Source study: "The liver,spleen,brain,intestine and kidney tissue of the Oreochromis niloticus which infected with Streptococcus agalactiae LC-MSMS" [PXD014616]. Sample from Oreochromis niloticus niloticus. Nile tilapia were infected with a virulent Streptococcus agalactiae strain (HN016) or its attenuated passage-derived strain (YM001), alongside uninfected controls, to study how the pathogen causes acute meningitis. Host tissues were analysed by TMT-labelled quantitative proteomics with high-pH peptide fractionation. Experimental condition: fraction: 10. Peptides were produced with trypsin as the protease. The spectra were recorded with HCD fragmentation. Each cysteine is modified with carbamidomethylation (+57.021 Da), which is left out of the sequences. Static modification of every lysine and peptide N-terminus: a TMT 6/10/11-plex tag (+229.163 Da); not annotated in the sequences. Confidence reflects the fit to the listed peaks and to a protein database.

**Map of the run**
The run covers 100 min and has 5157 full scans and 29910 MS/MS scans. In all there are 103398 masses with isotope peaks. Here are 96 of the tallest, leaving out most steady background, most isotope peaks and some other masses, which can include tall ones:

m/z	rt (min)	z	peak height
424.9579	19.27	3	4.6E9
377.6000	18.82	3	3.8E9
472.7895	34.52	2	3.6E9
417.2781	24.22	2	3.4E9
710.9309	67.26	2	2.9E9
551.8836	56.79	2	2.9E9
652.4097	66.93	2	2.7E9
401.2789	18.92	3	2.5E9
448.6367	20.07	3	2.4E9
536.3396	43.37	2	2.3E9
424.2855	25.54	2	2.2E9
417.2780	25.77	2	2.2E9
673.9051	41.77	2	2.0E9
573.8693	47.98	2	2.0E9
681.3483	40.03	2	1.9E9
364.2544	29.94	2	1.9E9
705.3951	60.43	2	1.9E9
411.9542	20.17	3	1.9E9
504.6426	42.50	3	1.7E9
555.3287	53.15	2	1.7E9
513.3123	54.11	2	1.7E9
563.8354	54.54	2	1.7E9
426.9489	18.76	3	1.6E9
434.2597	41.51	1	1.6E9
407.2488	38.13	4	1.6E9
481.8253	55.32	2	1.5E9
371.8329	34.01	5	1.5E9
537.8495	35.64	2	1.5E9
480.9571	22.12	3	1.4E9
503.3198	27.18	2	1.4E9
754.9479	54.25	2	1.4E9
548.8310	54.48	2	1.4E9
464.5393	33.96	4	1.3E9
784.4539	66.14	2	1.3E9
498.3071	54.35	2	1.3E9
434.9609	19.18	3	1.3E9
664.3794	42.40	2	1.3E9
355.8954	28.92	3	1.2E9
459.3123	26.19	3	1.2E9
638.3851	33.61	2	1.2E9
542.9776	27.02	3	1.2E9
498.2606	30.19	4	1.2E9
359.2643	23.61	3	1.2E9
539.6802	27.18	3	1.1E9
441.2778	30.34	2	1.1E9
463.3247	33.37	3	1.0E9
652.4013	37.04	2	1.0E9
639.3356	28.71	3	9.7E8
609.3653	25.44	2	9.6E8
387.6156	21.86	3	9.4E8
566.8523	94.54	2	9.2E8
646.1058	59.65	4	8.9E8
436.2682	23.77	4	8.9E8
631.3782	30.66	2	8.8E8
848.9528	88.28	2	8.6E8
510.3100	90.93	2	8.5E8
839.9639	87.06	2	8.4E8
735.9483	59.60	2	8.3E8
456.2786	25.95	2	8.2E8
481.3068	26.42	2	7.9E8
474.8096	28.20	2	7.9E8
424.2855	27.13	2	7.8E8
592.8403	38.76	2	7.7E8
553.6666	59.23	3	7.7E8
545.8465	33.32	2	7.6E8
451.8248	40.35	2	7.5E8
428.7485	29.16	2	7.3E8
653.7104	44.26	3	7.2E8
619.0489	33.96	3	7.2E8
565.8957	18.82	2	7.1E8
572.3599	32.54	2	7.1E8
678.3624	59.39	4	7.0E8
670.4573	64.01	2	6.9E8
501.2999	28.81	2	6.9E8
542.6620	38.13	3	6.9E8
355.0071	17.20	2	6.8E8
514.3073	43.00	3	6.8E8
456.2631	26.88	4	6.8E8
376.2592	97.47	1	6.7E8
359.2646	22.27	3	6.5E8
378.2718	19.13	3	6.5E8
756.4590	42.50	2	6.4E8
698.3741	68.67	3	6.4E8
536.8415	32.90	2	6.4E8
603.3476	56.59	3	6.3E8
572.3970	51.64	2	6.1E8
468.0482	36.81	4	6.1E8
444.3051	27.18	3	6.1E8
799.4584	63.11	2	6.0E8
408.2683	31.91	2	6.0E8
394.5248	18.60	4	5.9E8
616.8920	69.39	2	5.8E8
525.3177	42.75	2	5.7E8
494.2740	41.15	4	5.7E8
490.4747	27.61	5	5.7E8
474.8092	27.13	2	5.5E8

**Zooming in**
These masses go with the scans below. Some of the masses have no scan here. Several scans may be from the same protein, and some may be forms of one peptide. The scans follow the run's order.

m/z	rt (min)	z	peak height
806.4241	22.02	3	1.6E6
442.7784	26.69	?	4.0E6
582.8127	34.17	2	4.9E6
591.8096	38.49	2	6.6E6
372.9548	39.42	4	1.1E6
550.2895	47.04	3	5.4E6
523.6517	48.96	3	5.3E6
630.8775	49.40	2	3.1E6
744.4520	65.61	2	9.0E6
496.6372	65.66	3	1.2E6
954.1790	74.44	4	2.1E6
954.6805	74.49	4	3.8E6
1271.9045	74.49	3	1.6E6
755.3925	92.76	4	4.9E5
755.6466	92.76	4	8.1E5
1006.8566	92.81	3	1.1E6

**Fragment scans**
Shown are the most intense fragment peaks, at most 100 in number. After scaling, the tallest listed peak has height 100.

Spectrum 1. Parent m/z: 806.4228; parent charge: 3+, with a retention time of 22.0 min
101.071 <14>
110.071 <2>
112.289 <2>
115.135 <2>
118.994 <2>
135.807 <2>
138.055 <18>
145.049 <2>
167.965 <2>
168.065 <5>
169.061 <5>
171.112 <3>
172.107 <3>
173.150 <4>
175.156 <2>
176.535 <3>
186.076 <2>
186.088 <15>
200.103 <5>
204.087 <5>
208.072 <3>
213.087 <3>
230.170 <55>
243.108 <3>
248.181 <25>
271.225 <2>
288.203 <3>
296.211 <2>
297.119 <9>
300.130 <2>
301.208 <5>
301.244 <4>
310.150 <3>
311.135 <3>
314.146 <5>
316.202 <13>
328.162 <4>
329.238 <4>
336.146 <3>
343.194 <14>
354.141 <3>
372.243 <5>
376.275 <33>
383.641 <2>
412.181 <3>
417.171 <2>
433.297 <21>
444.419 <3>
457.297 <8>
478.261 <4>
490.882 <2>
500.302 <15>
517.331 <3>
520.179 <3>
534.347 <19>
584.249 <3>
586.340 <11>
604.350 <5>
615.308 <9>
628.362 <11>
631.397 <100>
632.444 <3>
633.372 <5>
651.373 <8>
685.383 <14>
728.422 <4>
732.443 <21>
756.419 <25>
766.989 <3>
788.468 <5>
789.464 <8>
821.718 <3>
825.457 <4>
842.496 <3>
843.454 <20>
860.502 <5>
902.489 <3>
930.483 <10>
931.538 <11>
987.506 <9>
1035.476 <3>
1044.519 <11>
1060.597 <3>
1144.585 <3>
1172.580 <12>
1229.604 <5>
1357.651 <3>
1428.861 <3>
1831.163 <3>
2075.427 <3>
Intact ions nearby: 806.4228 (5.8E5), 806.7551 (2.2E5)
Labelled peaks: 376.28 y1, 433.30 y2, 534.35 y3, 631.40 y4, 316.20 y4^2, 732.44 y5, 860.50 y6, 931.54 y7, 301.21 b1, 372.24 b2, 500.30 b3, 628.36 b4, 685.38 b5, 756.42 b6, 843.45 b7, 930.48 b8, 987.51 b9, 1044.52 b10, 1172.58 b11, 1229.60 b12, 842.50 y6-H2O, 728.42 a6, 902.49 a8, 1144.59 a11, 172.11 int(AQ-CO), 186.09 int(QG), 200.10 int(AQ), 243.11 int(GGQ), 300.13 int(GGQG), 314.15 int(QQG), 328.16 int(AQQ), 101.07 Imm-Q, 230.17 intact tag
Best candidate: AAQQGASSGGQGQQAQTPTGK via the M+1 peak
Conf.: very likely, 95%

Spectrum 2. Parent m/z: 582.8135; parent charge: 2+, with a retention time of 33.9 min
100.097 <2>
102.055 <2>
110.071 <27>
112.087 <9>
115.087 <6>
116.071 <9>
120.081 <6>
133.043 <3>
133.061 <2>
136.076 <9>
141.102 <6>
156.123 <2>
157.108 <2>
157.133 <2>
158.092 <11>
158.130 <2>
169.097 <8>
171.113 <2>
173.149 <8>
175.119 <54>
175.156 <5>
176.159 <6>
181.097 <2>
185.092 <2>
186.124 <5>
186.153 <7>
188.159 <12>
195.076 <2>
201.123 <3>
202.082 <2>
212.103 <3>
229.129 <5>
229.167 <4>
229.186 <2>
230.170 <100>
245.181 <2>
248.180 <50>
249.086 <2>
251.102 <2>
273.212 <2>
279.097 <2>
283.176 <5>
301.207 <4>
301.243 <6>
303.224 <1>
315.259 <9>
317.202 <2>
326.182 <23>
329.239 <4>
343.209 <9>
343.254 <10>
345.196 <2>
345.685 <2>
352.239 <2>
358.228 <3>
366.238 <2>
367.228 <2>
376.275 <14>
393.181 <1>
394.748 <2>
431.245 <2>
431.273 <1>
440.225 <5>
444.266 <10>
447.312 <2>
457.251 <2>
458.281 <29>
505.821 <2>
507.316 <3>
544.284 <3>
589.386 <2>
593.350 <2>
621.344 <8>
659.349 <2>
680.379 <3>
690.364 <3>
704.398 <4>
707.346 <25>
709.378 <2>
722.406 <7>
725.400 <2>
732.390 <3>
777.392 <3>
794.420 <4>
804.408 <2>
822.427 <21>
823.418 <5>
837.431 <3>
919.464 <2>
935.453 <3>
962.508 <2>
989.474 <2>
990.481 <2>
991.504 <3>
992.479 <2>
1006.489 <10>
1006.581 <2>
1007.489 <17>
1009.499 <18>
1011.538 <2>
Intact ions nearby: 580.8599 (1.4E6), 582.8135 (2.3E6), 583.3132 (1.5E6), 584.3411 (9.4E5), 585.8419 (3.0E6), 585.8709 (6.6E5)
Labelled peaks: 175.12 y1, 343.21 y3, 457.25 y4, 229.13 y4^2, 544.28 y5, 707.35 y6, 343.25 b1, 458.28 b2, 621.34 b3, 919.46 b6, 157.11 y1-H2O, 158.09 y1-NH3, 326.18 y3-NH3, 440.23 y4-NH3, 690.36 b4-H2O, 804.41 b5-H2O, 315.26 a1, 593.35 a3, 112.09 Imm-R-NH3, 136.08 Imm-Y, 230.17 intact tag
Best candidate: IDYSNPAR
Conf.: very likely, 95%

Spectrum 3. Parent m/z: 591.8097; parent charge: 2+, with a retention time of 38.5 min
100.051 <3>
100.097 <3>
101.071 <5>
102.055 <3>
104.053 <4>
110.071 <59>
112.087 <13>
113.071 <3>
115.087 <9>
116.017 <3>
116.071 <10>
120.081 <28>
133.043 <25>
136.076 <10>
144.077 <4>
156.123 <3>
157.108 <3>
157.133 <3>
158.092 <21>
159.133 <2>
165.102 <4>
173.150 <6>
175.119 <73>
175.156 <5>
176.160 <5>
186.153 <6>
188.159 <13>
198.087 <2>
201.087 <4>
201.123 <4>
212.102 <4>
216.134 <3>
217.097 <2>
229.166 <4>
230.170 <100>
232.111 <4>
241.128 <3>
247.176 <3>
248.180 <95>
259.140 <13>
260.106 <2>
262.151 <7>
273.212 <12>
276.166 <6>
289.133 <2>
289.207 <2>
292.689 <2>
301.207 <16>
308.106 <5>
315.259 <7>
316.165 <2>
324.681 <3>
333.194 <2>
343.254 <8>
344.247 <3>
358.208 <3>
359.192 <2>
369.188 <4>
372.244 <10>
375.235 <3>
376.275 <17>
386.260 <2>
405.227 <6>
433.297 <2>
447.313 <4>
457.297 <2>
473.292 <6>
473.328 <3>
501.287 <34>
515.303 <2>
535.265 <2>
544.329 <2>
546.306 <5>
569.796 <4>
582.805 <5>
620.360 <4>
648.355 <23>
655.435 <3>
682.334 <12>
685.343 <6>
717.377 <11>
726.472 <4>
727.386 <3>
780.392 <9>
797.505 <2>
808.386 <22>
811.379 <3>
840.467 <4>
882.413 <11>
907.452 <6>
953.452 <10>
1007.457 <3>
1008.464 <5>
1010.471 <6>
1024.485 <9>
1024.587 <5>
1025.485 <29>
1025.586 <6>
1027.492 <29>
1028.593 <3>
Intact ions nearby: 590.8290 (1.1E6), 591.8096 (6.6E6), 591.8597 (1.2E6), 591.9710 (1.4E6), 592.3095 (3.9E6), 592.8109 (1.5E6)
Labelled peaks: 175.12 y1, 276.17 y2, 375.24 y3, 535.27 y4, 682.33 y5, 811.38 y6, 882.41 y7, 301.21 b1, 372.24 b2, 501.29 b3, 648.36 b4, 808.39 b5, 907.45 b6, 157.11 y1-H2O, 158.09 y1-NH3, 259.14 y2-NH3, 358.21 y3-NH3, 273.21 a1, 344.25 a2, 473.29 a3, 620.36 a4, 780.39 a5, 582.81 p-H2O^2, 102.06 Imm-E, 112.09 Imm-R-NH3, 120.08 Imm-F, 133.04 Imm-C(cam), 230.17 intact tag
Best candidate: AAEFCVTR
Conf.: near certain, 99%

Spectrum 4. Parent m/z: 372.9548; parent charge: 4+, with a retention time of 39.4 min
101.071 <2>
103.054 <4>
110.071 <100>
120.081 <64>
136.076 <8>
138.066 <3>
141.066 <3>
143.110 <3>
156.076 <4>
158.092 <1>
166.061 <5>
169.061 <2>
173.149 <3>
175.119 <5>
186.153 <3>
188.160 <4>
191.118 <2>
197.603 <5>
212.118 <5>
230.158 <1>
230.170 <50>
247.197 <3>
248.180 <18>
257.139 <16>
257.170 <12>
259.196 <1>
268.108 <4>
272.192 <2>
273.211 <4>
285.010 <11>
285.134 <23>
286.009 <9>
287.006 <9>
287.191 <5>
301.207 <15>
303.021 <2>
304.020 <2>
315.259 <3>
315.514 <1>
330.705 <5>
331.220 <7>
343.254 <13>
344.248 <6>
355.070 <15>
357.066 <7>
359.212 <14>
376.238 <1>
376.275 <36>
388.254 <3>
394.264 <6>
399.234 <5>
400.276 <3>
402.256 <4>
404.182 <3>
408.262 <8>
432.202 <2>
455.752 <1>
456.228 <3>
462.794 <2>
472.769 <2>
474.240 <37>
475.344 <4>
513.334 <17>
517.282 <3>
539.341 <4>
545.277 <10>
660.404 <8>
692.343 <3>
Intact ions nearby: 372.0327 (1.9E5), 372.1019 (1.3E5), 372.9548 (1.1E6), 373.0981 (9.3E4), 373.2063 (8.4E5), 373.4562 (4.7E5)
Labelled peaks: 376.28 y1, 513.33 y2, 257.17 y2^2, 660.40 y3, 330.71 y3^2, 399.23 y4^2, 472.77 y5^2, 315.51 y5^3, 359.21 b1, 474.24 b2, 545.28 b3, 692.34 b4, 456.23 b2-H2O, 331.22 a1, 517.28 a3, 257.14 int(FH-CO), 285.13 int(FH), 432.20 int(FHF), 110.07 Imm-H, 120.08 Imm-F, 230.17 intact tag
Best candidate: EDAFHFHK
Conf.: near certain, 99%

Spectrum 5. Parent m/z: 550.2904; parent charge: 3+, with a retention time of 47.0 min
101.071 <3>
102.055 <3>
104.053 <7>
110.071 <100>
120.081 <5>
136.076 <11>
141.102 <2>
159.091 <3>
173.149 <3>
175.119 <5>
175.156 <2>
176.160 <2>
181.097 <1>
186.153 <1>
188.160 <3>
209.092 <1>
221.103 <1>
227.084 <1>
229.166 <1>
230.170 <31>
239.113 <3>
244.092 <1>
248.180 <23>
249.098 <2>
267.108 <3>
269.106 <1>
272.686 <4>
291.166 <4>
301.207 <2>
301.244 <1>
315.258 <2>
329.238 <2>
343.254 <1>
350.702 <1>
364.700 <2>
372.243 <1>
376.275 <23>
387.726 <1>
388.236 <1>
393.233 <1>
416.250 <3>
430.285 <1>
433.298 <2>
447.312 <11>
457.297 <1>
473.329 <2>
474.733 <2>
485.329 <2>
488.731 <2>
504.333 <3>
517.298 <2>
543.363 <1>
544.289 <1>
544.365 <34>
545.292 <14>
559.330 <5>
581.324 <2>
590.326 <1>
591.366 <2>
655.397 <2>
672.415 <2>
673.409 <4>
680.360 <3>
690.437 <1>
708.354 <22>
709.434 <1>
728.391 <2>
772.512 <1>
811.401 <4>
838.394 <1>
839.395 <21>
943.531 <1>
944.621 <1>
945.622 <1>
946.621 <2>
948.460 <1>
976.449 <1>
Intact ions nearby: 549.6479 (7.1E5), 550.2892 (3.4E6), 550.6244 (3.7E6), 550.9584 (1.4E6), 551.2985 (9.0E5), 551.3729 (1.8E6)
Labelled peaks: 376.28 y1, 447.31 y2, 544.37 y3, 272.69 y3^2, 673.41 y4, 416.25 b1, 545.29 b2, 708.35 b3, 839.40 b4, 976.45 b5, 488.73 b5^2, 430.29 y2-NH3, 655.40 y4-H2O, 517.30 a2, 680.36 a3, 811.40 a4, 948.46 a5, 544.29 p-H2O^3, 239.11 int(HE-CO), 249.10 int(HE-H2O), 267.11 int(HE), 269.11 int(MH), 102.06 Imm-E, 104.05 Imm-M, 110.07 Imm-H, 136.08 Imm-Y, 159.09 Imm-W, 230.17 intact tag
Best candidate: WEYMHEPAK
Conf.: near certain, 99%

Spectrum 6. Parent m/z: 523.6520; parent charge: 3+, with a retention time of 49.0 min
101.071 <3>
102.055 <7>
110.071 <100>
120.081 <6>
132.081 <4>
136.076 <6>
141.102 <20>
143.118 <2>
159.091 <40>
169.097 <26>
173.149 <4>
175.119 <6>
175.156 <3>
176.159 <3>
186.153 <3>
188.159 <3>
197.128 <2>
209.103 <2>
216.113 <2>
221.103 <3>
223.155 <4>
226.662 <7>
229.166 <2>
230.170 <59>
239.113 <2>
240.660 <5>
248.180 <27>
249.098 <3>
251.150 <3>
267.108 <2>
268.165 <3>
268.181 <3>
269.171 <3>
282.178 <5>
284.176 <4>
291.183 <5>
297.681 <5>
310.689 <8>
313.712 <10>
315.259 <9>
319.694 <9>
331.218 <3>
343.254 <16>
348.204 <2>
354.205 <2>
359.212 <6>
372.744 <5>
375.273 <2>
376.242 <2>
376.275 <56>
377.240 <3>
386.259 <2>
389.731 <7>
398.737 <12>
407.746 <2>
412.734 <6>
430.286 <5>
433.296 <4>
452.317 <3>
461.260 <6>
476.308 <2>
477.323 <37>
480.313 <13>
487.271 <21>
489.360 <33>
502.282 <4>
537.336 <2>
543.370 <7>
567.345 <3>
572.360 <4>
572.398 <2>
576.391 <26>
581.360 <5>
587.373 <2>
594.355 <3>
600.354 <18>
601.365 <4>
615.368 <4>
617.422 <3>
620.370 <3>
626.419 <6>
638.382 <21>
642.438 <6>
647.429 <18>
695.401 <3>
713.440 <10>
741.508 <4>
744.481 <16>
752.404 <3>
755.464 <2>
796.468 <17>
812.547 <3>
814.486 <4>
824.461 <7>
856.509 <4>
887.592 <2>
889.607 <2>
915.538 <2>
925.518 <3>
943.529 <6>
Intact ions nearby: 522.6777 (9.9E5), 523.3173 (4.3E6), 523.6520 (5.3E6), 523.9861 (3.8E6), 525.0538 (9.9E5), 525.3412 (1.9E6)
Labelled peaks: 376.28 y1, 489.36 y2, 626.42 y3, 313.71 y3^2, 755.46 y4, 856.51 y5, 359.21 b1, 487.27 b2, 600.35 b3, 713.44 b4, 814.49 b5, 943.53 b6, 925.52 b6-H2O, 331.22 a1, 572.36 a3, 915.54 a6, 101.07 Imm-Q, 102.06 Imm-E, 110.07 Imm-H, 230.17 intact tag
Best candidate: EQLLTEHLK
Conf.: near certain, 99%
Probable second peptide in the scan: LHTGWPAVTK, charge 3, m/z 523.32; its peaks: 477.32 y2, 480.31 b2, 576.39 y3, 581.36 b3, 638.38 b4, 647.43 y4, 744.48 y5, 824.46 b5

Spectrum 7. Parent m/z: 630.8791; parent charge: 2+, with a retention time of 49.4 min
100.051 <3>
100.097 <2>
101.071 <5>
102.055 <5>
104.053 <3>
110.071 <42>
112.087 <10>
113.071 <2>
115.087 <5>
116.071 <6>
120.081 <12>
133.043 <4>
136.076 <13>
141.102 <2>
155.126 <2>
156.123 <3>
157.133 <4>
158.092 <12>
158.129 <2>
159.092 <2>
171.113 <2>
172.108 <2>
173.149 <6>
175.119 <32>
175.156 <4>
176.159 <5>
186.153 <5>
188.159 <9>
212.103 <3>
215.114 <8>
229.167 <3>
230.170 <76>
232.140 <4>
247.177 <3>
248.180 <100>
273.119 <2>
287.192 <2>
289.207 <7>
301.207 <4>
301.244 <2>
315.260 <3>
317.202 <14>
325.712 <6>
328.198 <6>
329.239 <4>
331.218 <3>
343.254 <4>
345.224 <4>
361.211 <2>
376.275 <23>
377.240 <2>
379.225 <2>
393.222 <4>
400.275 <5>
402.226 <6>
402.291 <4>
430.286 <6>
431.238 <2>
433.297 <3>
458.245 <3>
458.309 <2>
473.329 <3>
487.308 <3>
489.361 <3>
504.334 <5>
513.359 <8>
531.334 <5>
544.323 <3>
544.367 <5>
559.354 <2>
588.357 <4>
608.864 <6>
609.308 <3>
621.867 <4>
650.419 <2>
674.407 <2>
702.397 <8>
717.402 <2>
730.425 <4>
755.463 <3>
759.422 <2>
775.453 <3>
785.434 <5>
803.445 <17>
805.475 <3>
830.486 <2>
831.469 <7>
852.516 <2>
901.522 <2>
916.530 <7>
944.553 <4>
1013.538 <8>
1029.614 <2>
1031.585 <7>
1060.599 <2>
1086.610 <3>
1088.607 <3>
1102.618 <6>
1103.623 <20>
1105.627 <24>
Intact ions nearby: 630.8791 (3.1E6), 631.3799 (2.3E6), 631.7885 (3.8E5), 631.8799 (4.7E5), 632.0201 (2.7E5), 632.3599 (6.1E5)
Labelled peaks: 175.12 y1, 232.14 y2, 345.22 y3, 458.31 y4, 559.35 y5, 730.43 y7, 831.47 y8, 944.55 y9, 317.20 b1, 430.29 b2, 531.33 b3, 588.36 b4, 702.40 b5, 803.45 b6, 916.53 b7, 1029.61 b8, 158.09 y1-NH3, 215.11 y2-NH3, 328.20 y3-NH3, 785.43 b6-H2O, 289.21 a1, 402.29 a2, 674.41 a5, 775.45 a6, 621.87 p-H2O^2, 273.12 int(TGN), 112.09 Imm-R-NH3, 230.17 intact tag
Best candidate: SLTGNTILGR
Conf.: near certain, 99%

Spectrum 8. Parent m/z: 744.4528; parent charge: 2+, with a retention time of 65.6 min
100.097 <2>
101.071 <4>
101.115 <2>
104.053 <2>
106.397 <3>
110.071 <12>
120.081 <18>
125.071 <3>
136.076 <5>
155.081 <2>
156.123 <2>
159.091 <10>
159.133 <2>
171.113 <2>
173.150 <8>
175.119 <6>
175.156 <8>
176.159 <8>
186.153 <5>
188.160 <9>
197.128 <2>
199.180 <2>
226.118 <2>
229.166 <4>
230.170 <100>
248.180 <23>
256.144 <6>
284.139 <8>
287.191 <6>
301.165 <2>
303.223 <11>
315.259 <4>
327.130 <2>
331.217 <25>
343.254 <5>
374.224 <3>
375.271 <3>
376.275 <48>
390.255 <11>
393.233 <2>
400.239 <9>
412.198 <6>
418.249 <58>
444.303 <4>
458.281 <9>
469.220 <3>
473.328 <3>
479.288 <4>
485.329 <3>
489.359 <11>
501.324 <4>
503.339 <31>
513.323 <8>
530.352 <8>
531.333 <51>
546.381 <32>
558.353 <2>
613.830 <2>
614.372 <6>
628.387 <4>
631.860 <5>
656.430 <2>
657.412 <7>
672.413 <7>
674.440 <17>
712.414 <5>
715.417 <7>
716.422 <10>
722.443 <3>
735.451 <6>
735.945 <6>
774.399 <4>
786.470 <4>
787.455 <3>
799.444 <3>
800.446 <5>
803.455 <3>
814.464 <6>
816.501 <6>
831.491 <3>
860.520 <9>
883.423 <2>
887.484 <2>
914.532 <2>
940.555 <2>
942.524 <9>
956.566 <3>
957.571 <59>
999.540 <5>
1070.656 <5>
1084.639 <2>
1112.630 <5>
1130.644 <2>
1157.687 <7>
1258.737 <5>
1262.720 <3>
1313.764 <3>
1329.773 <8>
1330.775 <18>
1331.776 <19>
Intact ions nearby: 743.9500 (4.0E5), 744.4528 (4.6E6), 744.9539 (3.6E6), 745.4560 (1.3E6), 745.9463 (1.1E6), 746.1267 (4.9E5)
Labelled peaks: 376.28 y1, 489.36 y2, 546.38 y3, 674.44 y4, 860.52 y5, 957.57 y6, 479.29 y6^2, 1070.66 y7, 1157.69 y8, 331.22 b1, 418.25 b2, 531.33 b3, 628.39 b4, 814.46 b5, 942.52 b6, 999.54 b7, 1112.63 b8, 656.43 y4-H2O, 657.41 y4-NH3, 400.24 b2-H2O, 513.32 b3-H2O, 303.22 a1, 390.26 a2, 503.34 a3, 786.47 a5, 914.53 a6, 1084.64 a8, 735.45 p-H2O^2, 735.95 p-NH3^2, 171.11 int(GL), 256.14 int(PW-CO), 284.14 int(PW), 412.20 int(PWQ), 469.22 int(PWQG), 101.07 Imm-Q, 159.09 Imm-W, 230.17 intact tag
Best candidate: TSLPWQGLK
Conf.: near certain, 99%

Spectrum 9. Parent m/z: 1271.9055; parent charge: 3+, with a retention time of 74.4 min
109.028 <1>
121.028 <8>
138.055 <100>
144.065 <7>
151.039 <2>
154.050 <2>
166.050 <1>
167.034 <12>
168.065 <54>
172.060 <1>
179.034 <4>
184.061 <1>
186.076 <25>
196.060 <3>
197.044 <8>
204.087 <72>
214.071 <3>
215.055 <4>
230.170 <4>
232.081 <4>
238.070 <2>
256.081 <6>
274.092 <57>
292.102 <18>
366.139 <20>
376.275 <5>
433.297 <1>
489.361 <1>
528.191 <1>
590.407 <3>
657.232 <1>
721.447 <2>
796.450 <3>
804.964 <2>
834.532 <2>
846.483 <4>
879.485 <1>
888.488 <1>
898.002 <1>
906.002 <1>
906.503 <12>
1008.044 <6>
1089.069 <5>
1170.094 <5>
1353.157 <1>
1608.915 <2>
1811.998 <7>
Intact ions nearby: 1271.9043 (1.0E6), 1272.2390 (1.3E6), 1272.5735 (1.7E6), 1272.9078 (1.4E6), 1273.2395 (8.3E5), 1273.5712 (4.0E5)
Labelled peaks: 376.28 y1, 489.36 y2, 590.41 y3, 721.45 y4, 834.53 y5, 888.49 b6, 138.06 oxonium HexNAc fragment, 144.07 oxonium HexNAc fragment, 168.07 oxonium HexNAc-2H2O, 186.08 oxonium HexNAc-H2O, 204.09 oxonium HexNAc, 274.09 oxonium NeuAc-H2O, 292.10 oxonium NeuAc, 366.14 oxonium HexHexNAc, 528.19 oxonium Hex2HexNAc, 657.23 oxonium HexHexNAcNeuAc, 804.96 Y0^2, 906.50 Y1^2, 1008.04 Y2^2, 1089.07 Y3^2, 1170.09 Y4^2, 1608.92 Y0, 1812.00 Y1, 230.17 intact tag
Best candidate: AN(+2204.77)CTVLMTIK
Conf.: very likely, 90%

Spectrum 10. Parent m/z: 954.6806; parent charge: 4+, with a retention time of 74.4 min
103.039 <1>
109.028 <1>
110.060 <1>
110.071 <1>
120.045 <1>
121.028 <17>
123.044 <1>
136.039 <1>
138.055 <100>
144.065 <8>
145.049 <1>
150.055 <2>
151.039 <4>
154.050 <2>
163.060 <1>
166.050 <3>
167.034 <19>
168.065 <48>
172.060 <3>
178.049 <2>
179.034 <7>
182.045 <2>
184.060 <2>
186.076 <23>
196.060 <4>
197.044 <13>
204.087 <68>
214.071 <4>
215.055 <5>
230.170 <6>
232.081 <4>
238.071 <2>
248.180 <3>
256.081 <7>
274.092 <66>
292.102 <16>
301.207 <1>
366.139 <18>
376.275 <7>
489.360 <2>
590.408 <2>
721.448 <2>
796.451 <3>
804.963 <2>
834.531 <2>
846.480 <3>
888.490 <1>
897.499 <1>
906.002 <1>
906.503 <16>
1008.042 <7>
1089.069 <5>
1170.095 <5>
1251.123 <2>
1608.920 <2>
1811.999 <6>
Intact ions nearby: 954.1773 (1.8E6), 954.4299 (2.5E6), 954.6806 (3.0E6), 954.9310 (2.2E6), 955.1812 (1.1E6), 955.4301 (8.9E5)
Labelled peaks: 376.28 y1, 489.36 y2, 590.41 y3, 721.45 y4, 834.53 y5, 301.21 b1, 138.06 oxonium HexNAc fragment, 144.07 oxonium HexNAc fragment, 168.07 oxonium HexNAc-2H2O, 186.08 oxonium HexNAc-H2O, 204.09 oxonium HexNAc, 274.09 oxonium NeuAc-H2O, 292.10 oxonium NeuAc, 366.14 oxonium HexHexNAc, 804.96 Y0^2, 906.50 Y1^2, 1008.04 Y2^2, 1089.07 Y3^2, 1170.10 Y4^2, 1251.12 Y5^2, 1608.92 Y0, 1812.00 Y1, 230.17 intact tag
Best candidate: AN(+2204.77)CTVLMTIK via the M+2 peak
Conf.: very likely, 90%

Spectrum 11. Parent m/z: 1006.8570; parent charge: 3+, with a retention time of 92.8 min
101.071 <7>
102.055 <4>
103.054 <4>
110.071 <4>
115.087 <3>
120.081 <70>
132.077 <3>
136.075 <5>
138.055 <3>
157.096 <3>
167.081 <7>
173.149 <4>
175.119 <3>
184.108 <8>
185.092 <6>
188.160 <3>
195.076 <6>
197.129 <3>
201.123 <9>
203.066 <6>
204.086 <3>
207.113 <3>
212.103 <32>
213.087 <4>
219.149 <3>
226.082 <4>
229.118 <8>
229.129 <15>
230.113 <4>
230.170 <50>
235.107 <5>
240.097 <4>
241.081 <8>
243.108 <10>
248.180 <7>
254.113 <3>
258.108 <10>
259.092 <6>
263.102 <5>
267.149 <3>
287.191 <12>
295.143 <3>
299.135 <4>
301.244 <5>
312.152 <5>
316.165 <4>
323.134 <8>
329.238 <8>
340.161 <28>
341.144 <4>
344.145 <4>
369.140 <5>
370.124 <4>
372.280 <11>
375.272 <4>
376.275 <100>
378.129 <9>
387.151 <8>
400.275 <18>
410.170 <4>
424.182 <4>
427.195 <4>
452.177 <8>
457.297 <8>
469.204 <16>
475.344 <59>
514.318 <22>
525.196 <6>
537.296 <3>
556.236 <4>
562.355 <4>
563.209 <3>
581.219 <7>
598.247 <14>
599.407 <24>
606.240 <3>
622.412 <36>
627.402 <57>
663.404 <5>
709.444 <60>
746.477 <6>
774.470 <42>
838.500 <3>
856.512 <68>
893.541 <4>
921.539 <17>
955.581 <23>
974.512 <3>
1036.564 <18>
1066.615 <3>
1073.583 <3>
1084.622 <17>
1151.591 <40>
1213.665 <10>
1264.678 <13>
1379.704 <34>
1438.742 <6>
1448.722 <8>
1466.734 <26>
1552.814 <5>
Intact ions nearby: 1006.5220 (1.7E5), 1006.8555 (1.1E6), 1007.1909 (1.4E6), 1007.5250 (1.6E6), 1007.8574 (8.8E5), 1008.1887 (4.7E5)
Labelled peaks: 376.28 y1, 475.34 y2, 622.41 y3, 709.44 y4, 856.51 y5, 955.58 y6, 1084.62 y7, 1213.67 y8, 1552.81 y11, 287.19 b1, 400.28 b2, 457.30 b3, 514.32 b4, 627.40 b5, 774.47 b6, 921.54 b7, 1036.56 b8, 1151.59 b9, 1264.68 b10, 1379.70 b11, 1466.73 b12, 838.50 y5-H2O, 1066.62 y7-H2O, 1438.74 y10-NH3, 1448.72 b12-H2O, 372.28 a2, 599.41 a5, 746.48 a6, 893.54 a7, 157.10 int(SP-CO), 167.08 int(SP-H2O), 184.11 int(PN-CO), 185.09 int(SP), 201.12 int(DL-CO), 203.07 int(DS), 207.11 int(FS-CO), 212.10 int(PN), 229.12 int(DL), 230.11 int(QE-CO), 235.11 int(FS), 240.10 int(QE-H2O), 241.08 int(EE-H2O), 243.11 int(NQ), 258.11 int(QE), 259.09 int(EE), 263.10 int(FD), 267.15 int(FF-CO), 295.14 int(FF), 299.14 int(SPN), 340.16 int(PNQ), 344.15 int(DDL), 369.14 int(QEE-H2O), 378.13 int(FDD), 387.15 int(QEE), 410.17 int(FFD), 427.20 int(SPNQ), 469.20 int(PNQE), 525.20 int(FFDD), 598.25 int(PNQEE), 101.07 Imm-Q, 102.06 Imm-E, 120.08 Imm-F, 230.17 intact tag
Best candidate: GIGGIFFDDLDSPNQEEVFSFVK
Conf.: near certain, 99%

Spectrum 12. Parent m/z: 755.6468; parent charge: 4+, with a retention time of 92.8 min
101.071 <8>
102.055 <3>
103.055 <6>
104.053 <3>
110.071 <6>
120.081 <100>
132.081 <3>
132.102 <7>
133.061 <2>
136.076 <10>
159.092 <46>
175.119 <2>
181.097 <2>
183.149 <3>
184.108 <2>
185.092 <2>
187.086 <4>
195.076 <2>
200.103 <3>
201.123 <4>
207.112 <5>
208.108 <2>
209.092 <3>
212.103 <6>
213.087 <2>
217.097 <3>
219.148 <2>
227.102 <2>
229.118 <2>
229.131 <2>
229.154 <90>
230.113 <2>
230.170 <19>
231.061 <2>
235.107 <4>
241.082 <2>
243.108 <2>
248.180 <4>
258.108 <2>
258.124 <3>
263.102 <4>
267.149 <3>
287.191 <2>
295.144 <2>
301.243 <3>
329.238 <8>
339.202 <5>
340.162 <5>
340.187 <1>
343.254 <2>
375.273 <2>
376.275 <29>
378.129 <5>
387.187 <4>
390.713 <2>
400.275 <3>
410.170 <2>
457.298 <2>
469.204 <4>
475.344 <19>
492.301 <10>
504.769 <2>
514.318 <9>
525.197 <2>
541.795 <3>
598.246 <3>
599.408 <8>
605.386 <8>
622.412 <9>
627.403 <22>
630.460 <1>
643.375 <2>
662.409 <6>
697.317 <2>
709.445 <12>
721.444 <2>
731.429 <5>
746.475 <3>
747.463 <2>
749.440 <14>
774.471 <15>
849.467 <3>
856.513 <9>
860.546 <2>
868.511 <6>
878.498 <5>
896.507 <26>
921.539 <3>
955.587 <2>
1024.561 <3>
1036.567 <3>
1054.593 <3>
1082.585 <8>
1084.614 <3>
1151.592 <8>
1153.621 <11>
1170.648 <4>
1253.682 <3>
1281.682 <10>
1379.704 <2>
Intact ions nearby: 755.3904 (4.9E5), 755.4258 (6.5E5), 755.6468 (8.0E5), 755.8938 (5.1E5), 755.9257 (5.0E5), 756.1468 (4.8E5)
Labelled peaks: 376.28 y1, 475.34 y2, 622.41 y3, 709.45 y4, 856.51 y5, 955.59 y6, 1084.61 y7, 287.19 b1, 400.28 b2, 457.30 b3, 514.32 b4, 627.40 b5, 774.47 b6, 921.54 b7, 1036.57 b8, 1151.59 b9, 1379.70 b11, 605.39 y3-NH3, 599.41 a5, 746.48 a6, 340.16 int(PNQ), 378.13 int(FDD), 410.17 int(FFD), 469.20 int(PNQE), 525.20 int(FFDD), 598.25 int(PNQEE), 697.32 int(PNQEEV), 101.07 Imm-Q, 102.06 Imm-E, 120.08 Imm-F, 230.17 intact tag
Best candidate: GIGGIFFDDLDSPNQEEVFSFVK via the M+1 peak
Conf.: very likely, 95%

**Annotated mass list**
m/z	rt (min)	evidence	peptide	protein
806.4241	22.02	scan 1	AAQQGASSGGQGQQAQTPTGK via the M+1 peak	CSNK1A1
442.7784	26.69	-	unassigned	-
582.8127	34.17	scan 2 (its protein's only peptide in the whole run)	IDYSNPAR	GNAI2 (rests on one peptide)
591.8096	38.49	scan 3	AAEFCVTR	gimap4
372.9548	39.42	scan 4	EDAFHFHK	CPOX
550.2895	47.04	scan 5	WEYMHEPAK	CPOX
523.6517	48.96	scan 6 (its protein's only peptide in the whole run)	EQLLTEHLK	RO60 (rests on one peptide)
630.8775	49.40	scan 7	SLTGNTILGR	gimap4
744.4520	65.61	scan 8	TSLPWQGLK	CSNK1A1
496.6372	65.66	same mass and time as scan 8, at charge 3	TSLPWQGLK	CSNK1A1
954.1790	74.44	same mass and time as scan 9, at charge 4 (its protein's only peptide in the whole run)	AN(+2204.77)CTVLMTIK	Cystatin domain-containing protein (A0A669D6K9) (rests on one peptide)
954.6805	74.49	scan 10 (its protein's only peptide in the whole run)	AN(+2204.77)CTVLMTIK via the M+2 peak	Cystatin domain-containing protein (A0A669D6K9) (rests on one peptide)
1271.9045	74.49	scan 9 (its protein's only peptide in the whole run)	AN(+2204.77)CTVLMTIK	Cystatin domain-containing protein (A0A669D6K9) (rests on one peptide)
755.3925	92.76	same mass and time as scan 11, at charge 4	GIGGIFFDDLDSPNQEEVFSFVK	CPOX
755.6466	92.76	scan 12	GIGGIFFDDLDSPNQEEVFSFVK via the M+1 peak	CPOX
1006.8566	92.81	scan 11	GIGGIFFDDLDSPNQEEVFSFVK	CPOX

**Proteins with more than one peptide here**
- Scans 1 and 8: 2 peptides of Casein kinase I isoform alpha (CSNK1A1, A0A669F9H0). These scans cover residues 245-253 and 333-353 of its 390 residues.
- Scans 3 and 7: 2 peptides of GTPase IMAP family member 4 (gimap4, I3JFE5). These scans cover residues 50-59 and 67-74 of its 281 residues.
- Scans 4, 5, 11 and 12: 3 peptides of Oxygen-dependent coproporphyrinogen-III oxidase, mitochondrial (CPOX, I3IZW5). These scans cover residues 293-300, 335-357 and 429-437 of its 455 residues.